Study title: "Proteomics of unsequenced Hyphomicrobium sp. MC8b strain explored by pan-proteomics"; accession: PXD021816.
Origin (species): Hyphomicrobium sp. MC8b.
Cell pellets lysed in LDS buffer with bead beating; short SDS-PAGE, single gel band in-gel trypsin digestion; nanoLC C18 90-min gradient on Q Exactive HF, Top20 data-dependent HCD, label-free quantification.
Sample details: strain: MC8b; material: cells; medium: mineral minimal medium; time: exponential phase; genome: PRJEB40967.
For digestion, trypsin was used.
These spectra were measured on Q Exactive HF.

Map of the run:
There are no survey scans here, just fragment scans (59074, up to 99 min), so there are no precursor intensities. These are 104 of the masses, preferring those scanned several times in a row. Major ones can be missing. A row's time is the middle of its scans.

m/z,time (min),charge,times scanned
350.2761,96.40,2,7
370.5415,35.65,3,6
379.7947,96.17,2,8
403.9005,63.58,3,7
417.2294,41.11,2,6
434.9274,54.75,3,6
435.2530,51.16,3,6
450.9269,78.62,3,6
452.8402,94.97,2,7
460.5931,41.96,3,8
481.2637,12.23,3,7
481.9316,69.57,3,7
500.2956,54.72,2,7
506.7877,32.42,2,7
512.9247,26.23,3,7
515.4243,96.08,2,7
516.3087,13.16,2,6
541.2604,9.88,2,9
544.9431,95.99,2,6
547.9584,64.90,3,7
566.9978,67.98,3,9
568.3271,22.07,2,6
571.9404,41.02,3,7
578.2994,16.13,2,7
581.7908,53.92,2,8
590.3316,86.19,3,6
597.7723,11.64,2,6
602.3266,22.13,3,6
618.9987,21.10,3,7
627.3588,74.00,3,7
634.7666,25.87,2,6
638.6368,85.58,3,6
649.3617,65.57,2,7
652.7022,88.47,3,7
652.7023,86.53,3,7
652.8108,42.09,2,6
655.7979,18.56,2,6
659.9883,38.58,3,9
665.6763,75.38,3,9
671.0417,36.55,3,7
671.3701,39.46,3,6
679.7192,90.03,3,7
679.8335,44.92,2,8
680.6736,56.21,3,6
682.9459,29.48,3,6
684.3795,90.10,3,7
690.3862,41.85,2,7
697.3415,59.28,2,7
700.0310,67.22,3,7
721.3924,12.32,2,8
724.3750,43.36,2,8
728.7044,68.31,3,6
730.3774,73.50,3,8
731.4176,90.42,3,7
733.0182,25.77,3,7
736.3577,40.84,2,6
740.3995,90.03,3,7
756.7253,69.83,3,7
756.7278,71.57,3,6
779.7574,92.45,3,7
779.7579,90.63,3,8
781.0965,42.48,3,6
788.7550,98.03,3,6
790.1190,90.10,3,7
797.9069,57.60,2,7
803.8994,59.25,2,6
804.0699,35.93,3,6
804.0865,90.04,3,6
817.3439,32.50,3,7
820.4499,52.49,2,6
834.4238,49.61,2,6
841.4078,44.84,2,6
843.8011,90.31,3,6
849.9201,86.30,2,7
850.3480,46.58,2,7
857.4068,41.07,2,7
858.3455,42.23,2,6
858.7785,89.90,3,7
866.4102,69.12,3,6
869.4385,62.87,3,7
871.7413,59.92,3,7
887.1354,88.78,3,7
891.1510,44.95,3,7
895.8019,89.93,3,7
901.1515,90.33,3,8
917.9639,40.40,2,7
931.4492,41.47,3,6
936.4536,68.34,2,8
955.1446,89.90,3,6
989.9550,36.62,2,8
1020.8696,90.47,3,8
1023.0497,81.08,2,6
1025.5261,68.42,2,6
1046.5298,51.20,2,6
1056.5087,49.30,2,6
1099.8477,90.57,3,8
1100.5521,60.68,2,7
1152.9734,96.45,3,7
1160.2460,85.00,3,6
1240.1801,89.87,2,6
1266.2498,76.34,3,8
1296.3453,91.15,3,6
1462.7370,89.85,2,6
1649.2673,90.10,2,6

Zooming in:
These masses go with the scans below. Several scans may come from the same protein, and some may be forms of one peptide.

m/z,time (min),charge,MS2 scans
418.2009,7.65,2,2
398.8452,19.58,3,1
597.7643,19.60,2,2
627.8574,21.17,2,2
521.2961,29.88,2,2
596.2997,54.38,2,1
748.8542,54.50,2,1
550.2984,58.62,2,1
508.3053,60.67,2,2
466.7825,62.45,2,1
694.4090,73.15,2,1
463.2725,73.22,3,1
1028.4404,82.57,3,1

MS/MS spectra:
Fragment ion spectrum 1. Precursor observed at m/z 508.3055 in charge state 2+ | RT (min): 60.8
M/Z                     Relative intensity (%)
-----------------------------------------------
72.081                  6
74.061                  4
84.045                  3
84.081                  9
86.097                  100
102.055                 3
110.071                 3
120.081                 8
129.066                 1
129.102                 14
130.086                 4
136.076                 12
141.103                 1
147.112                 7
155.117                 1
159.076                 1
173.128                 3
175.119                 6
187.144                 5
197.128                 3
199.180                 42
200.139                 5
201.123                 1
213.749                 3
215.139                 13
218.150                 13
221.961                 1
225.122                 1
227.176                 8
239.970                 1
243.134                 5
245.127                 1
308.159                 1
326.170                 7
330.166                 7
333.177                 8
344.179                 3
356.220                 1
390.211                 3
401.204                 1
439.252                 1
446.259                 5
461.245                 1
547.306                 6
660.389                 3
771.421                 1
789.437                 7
ID: LIEITEIGK
Certainty: moderate, 80%
Runners-up: none found
Fragment assignments: 86.097 imm L/I, 199.180 a_2, 129.102 y_1-H2O, 215.139 internal IT, 84.081 imm K-NH3, 227.176 b_2, 147.112 y_1, 326.170 internal EIT-H2O, 789.437 y_7, 547.306 y_5, 243.134 internal IE, 187.144 internal IT-CO, 446.259 y_4, 74.061 imm T, 130.086 y_1-NH3, 84.045 imm E-H2O, 197.128 internal IT-H2O, 344.179 internal EIT, 660.389 y_6, 102.055 imm E, 771.421 y_7-H2O, 356.220 b_3, 225.122 internal IE-H2O, 401.204 internal TEIG

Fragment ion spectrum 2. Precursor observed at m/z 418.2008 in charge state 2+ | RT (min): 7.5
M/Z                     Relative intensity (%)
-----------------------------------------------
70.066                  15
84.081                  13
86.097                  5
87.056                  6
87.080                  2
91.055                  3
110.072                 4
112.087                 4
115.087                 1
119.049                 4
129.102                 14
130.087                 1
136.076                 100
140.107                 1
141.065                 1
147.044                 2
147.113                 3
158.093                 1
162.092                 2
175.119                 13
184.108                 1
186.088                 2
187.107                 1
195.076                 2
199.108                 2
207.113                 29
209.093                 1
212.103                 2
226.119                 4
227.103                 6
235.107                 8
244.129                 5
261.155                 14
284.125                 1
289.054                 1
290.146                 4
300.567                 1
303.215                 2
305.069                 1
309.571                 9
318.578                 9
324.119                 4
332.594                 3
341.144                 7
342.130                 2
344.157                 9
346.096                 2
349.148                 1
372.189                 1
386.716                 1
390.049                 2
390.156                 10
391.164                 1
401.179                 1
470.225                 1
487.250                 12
ID: no reliable match

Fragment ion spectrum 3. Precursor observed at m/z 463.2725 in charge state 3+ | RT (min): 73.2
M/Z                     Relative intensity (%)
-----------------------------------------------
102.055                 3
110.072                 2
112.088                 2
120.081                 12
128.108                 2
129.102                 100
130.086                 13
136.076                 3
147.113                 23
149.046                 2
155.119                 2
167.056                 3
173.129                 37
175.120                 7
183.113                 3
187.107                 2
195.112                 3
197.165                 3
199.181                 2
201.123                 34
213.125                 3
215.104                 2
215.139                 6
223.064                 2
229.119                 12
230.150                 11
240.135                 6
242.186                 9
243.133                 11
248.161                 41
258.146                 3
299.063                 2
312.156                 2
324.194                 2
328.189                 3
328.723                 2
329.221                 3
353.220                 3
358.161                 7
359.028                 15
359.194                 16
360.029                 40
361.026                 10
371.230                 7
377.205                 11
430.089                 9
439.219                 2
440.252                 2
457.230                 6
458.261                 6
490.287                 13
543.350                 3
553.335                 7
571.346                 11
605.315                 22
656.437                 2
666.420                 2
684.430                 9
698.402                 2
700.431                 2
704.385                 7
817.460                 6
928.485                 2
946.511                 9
ID: none found

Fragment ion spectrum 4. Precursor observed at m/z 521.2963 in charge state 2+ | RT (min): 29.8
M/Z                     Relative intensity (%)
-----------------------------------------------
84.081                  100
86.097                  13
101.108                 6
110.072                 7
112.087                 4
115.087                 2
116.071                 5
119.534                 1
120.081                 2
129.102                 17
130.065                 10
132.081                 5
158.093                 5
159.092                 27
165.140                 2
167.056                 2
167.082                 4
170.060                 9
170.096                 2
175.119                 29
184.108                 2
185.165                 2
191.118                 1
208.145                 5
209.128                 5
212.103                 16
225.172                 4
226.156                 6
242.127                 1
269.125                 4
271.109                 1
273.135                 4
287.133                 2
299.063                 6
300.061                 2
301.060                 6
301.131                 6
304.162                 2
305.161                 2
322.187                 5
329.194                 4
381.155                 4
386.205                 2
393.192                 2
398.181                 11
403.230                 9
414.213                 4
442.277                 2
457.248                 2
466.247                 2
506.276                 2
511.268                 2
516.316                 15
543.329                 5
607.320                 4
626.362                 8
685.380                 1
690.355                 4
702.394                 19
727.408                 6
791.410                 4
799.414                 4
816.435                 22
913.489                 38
ID: KPNWLVER
Certainty: very high, 99%
Runners-up: none found
Fragment assignments: 84.081 imm K-NH3, 913.489 y_7, 175.119 y_1, 159.092 imm W, 816.435 y_6, 702.394 y_5, 212.103 internal PN, 516.316 y_4, 86.097 imm L/I, 398.181 internal PNW, 403.230 y_3, 101.108 a_1, 226.156 b_2, 301.131 internal NW, 208.145 b_2-H2O, 158.093 y_1-NH3, 209.128 b_2-NH3, 322.187 b_3-H2O, 414.213 internal NWL, 799.414 y_6-NH3, 112.087 imm R-NH3, 273.135 internal NW-CO, 304.162 y_2, 511.268 internal PNWL, 457.248 y_7^2, 184.108 internal PN-CO, 386.205 y_3-NH3, 287.133 y_2-NH3

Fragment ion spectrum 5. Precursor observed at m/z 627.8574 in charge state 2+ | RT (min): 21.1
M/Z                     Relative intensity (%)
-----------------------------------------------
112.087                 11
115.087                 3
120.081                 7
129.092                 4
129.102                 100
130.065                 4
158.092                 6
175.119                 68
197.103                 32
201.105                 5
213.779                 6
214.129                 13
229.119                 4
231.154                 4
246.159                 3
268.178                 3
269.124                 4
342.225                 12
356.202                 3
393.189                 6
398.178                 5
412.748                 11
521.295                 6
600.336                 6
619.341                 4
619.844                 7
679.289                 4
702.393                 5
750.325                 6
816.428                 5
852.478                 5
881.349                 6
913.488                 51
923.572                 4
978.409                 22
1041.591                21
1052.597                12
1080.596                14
Relative to scan 4, this peptide measures about 213.12 Da heavier. Recurring here: that scan's y_1, y_5, y_6 and y_7.
ID: GRKPNWLVER
Certainty: very high, 99%
Runners-up: none found
Fragment assignments: 175.119 y_1, 913.488 y_7, 197.103 b_2-NH3, 1041.591 y_8, 1080.596 b_9, 214.129 b_2, 342.225 b_3, 1052.597 a_9, 112.087 imm R-NH3, 158.092 y_1-NH3, 521.295 y_8^2, 702.393 y_5, 852.478 b_7, 816.428 y_6, 229.119 internal VE, 619.341 prec-NH3^2

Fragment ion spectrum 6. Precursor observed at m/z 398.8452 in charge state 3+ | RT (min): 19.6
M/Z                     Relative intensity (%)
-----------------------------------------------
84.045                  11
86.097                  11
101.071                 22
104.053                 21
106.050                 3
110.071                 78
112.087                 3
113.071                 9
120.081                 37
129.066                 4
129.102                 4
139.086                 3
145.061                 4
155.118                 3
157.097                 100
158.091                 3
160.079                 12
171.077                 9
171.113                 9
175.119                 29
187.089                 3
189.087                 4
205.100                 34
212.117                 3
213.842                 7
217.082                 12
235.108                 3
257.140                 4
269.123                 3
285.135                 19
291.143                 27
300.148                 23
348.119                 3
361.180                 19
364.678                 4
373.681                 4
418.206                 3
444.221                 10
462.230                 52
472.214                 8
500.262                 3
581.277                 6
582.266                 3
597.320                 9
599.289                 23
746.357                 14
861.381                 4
ID: TMTDFHTGER
Certainty: very high, 99%
Runners-up: none found
Fragment assignments: 110.071 imm H, 462.230 y_4, 120.081 imm F, 205.100 a_2, 175.119 y_1, 291.143 y_5-H2O^2, 300.148 y_5^2, 599.289 y_5, 104.053 imm M, 361.180 y_3, 285.135 internal FH, 746.357 y_6, 217.082 internal TD, 84.045 imm E-H2O, 444.221 y_4-H2O, 581.277 y_5-H2O, 364.678 y_6-H2O^2, 189.087 internal TD-CO, 257.140 internal FH-CO, 373.681 y_6^2, 861.381 y_7, 112.087 imm R-NH3, 582.266 y_5-NH3, 158.091 y_1-NH3, 348.119 internal MTD

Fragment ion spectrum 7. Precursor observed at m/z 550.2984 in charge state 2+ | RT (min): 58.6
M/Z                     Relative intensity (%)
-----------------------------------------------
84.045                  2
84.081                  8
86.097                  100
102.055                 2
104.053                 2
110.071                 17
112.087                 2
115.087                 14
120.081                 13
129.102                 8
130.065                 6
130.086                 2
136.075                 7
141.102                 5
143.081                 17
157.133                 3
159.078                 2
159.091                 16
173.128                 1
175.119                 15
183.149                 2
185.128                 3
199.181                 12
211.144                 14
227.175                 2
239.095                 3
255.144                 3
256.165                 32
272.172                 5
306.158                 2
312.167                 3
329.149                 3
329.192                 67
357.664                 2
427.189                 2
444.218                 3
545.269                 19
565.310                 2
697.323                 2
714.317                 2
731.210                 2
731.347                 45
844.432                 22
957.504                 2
ID: AALLWTDGPR
Certainty: very high, 99%
Runners-up: none found
Fragment assignments: 86.097 imm L/I, 329.192 y_3, 731.347 y_6, 256.165 b_3, 844.432 y_7, 545.269 y_5, 143.081 b_2, 159.091 imm W, 175.119 y_1, 115.087 a_2, 199.181 internal LL-CO, 272.172 y_2, 255.144 y_2-NH3, 444.218 y_4, 185.128 internal AL, 312.167 y_3-NH3, 157.133 internal AL-CO, 427.189 y_4-NH3, 112.087 imm R-NH3, 957.504 y_8, 714.317 y_6-NH3, 357.664 y_6-NH3^2, 227.175 internal LL

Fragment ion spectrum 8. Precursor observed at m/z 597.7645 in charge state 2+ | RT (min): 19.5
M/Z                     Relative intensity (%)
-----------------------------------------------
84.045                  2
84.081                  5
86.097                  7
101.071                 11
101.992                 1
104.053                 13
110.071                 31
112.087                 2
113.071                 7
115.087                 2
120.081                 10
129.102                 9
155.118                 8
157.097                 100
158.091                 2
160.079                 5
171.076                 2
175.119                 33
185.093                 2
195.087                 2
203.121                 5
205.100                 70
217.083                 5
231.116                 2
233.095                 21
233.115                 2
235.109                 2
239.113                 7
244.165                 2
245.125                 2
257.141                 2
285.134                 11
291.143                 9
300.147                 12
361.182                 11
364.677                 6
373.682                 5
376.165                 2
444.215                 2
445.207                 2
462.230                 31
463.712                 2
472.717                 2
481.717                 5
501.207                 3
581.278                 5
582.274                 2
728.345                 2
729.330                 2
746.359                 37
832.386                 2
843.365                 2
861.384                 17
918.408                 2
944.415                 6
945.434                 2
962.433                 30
The same neutral mass as scan 6, at another charge and at about the same time. Recurring here: that scan's y_1, y_3, y_4, y_5^2, y_6, y_6^2 and y_7.
ID: TMTDFHTGER
Certainty: very high, 99%
Runners-up: none found
Fragment assignments: 205.100 a_2, 746.359 y_6, 175.119 y_1, 462.230 y_4, 110.071 imm H, 962.433 y_8, 233.095 b_2, 861.384 y_7, 104.053 imm M, 300.147 y_5^2, 285.134 internal FH, 361.182 y_3, 120.081 imm F, 291.143 y_5-H2O^2, 239.113 internal HT, 944.415 y_8-H2O, 364.677 y_6-H2O^2, 373.682 y_6^2, 481.717 y_8^2, 581.278 y_5-H2O, 217.083 internal TD, 501.207 internal TDFH, 729.330 y_6-NH3, 257.141 internal FH-CO, 472.717 y_8-H2O^2, 112.087 imm R-NH3, 84.045 imm E-H2O, 445.207 y_4-NH3, 158.091 y_1-NH3, 728.345 y_6-H2O, 843.365 y_7-H2O, 444.215 y_4-H2O

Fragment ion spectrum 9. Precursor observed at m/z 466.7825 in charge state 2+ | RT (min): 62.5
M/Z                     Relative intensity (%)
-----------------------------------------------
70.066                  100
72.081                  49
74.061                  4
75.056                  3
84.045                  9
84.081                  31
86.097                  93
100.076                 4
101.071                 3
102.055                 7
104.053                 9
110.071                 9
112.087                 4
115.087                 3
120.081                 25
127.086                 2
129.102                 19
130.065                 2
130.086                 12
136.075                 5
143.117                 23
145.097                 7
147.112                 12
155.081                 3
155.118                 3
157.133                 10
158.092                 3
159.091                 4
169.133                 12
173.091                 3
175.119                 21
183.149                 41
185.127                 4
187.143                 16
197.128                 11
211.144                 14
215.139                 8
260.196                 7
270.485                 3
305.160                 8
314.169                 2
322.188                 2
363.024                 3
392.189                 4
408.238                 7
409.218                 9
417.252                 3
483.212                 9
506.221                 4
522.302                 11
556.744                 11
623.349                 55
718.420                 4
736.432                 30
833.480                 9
ID: VPLTLSFR
Certainty: very high, 99%
Runners-up: none found
Fragment assignments: 70.066 imm P, 86.097 imm L/I, 623.349 y_5, 72.081 imm V, 183.149 internal PL-CO, 736.432 y_6, 120.081 imm F, 175.119 y_1, 187.143 internal LT-CO, 211.144 internal PL, 169.133 a_2, 197.128 b_2, 522.302 y_4, 409.218 y_3, 833.480 y_7, 215.139 internal LT, 305.160 y_2-NH3, 408.238 y_7-H2O^2, 112.087 imm R-NH3, 718.420 y_6-H2O, 392.189 y_3-NH3, 74.061 imm T, 158.092 y_1-NH3, 417.252 y_7^2, 322.188 y_2

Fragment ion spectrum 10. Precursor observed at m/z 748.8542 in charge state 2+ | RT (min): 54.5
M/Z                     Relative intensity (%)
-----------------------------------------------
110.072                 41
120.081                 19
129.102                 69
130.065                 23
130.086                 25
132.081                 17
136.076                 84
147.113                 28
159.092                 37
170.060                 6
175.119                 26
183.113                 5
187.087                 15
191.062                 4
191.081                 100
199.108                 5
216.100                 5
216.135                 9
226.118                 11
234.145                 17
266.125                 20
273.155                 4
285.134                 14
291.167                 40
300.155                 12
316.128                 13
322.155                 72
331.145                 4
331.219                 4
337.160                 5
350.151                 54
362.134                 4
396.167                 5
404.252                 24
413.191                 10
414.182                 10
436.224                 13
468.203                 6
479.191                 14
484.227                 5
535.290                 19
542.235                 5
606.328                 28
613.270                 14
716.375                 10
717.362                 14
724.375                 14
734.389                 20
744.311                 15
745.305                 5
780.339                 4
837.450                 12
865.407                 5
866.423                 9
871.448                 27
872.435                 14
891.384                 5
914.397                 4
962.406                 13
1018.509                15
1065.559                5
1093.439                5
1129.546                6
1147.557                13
ID: YWEFHQAMLGSK
Certainty: very high, 99%
Runners-up: none found
Fragment assignments: 136.076 imm Y, 322.155 a_2, 129.102 y_1-H2O, 350.151 b_2, 110.072 imm H, 291.167 y_3, 159.092 imm W, 147.113 y_1, 606.328 y_6, 871.448 y_8, 130.086 y_1-NH3, 404.252 y_4, 266.125 internal HQ, 734.389 y_7, 535.290 y_5, 120.081 imm F, 234.145 y_2, 1018.509 y_9, 285.134 internal FH, 717.362 y_7-NH3, 479.191 b_3, 1147.557 y_10, 962.406 b_7, 436.224 y_8^2, 316.128 internal WE, 716.375 y_7-H2O, 413.191 internal FHQ, 216.135 y_2-H2O, 1129.546 y_10-H2O, 468.203 internal HQAM, 542.235 internal EFHQ, 337.160 internal HQA, 1093.439 b_8, 891.384 b_6, 745.305 b_5-H2O, 273.155 y_3-H2O, 331.145 internal QAM

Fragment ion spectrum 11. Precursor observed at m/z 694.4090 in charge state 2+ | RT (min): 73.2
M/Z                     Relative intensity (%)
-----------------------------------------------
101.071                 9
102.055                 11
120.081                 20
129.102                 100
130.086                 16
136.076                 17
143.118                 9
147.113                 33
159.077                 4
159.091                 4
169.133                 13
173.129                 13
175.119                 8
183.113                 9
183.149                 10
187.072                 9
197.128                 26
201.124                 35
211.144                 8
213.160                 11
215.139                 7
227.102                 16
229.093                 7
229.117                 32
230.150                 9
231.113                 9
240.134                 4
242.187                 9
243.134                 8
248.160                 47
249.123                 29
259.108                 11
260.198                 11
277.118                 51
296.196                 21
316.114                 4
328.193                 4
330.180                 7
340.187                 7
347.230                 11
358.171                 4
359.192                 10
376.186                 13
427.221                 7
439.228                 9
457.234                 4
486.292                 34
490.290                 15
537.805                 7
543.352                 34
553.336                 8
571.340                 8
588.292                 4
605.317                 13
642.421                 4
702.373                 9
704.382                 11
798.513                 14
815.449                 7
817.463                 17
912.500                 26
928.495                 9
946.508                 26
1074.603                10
ID: unassigned

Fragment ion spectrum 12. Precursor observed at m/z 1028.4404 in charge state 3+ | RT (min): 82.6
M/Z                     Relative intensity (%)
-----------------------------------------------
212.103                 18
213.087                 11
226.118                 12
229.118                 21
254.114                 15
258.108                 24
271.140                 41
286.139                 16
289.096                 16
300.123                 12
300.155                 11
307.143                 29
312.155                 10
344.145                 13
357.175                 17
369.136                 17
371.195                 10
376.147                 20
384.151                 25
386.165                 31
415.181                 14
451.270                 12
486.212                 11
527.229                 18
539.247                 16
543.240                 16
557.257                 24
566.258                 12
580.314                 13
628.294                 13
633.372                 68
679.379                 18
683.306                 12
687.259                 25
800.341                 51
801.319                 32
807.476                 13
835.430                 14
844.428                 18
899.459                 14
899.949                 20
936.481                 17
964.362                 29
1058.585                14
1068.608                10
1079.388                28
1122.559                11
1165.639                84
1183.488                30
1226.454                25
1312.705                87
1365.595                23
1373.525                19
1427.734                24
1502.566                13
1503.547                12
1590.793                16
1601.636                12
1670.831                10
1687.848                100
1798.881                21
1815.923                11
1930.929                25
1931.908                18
ID: S(+27.99)PGSSVAGDPNGDITVVEFFDYNC(+57.02)GYC(+57.02)K
Certainty: very low, 30%
Runners-up: none found
Fragment assignments: 801.319 y_12^2, 307.143 y_2, 964.362 y_7, 1079.388 y_8, 1226.454 y_9, 687.259 y_5, 1365.595 b_15-H2O, 1373.525 y_10, 527.229 y_4, 543.240 b_6, 1502.566 y_11, 1601.636 y_12, 213.087 b_2

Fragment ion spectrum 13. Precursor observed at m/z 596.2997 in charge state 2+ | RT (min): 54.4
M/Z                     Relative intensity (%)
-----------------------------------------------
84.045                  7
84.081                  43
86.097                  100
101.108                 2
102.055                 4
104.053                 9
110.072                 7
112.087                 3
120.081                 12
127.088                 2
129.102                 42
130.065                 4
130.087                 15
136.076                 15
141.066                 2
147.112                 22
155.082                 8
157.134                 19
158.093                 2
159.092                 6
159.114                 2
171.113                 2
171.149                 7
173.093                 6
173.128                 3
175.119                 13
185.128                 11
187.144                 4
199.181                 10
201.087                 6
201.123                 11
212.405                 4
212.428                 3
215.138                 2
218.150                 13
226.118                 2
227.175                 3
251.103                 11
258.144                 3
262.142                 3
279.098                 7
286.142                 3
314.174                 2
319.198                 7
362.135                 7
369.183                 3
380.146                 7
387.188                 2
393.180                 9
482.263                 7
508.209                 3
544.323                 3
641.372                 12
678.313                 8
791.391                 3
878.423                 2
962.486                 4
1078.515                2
ID: IAESLGLDMN(+0.98)K
Certainty: very high, 99%
Runners-up: none found
Fragment assignments: 86.097 imm L/I, 84.081 imm K-NH3, 129.102 y_1-H2O, 147.112 y_1, 157.134 a_2, 130.087 y_1-NH3, 185.128 b_2, 104.053 imm M, 393.180 y_3, 678.313 y_6, 84.045 imm E-H2O, 102.055 imm E, 508.209 y_4, 791.391 y_7, 258.144 internal SLG, 262.142 y_2, 286.142 internal GLD, 1078.515 y_10, 878.423 y_8, 387.188 internal ESLG, 314.174 b_3, 101.108 imm K

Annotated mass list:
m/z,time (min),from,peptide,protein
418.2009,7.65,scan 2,no label,-
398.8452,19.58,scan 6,TMTDFHTGER,-
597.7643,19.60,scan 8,TMTDFHTGER,-
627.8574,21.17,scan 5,GRKPNWLVER,DNA-binding protein H-NS (A0A1I7MYD3)
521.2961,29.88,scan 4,KPNWLVER,DNA-binding protein H-NS (A0A1I7MYD3)
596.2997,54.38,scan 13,IAESLGLDMN(+0.98)K,DSBA oxidoreductase (N0B9K6)
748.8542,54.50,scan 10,YWEFHQAMLGSK,DSBA oxidoreductase (N0B9K6)
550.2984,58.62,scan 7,AALLWTDGPR,DNA 3'-5' helicase (A0A1I7MV27)
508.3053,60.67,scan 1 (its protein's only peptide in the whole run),LIEITEIGK (uncertain),"kdpB, if the peptide is right (rests on one peptide)"
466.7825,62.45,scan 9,VPLTLSFR,DNA 3'-5' helicase (A0A1I7MV27)
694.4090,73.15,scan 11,no label,-
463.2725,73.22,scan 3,no label,-
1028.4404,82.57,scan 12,S(+27.99)PGSSVAGDPNGDITVVEFFDYNC(+57.02)GYC(+57.02)K (only a guess),"DSBA oxidoreductase (N0B9K6), if the peptide is right"

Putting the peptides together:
- Scans 4 and 5: 2 peptides of DNA-binding protein H-NS (SAMN04488557_0736, A0A1I7MYD3, Hyphomicrobium facile). These scans cover residues 94-103 of its 115 residues.
- Scans 7 and 9: 2 peptides of DNA 3'-5' helicase (SAMN04488557_0398, A0A1I7MV27, Hyphomicrobium facile). These scans cover residues 493-500 and 1158-1167 of its 1194 residues.
- Scans 10 and 13: 2 peptides of DSBA oxidoreductase (HYPDE_27683, N0B9K6, Hyphomicrobium denitrificans). These scans cover residues 191-202 and 213-223 of its 288 residues. Scan 12 may belong here too.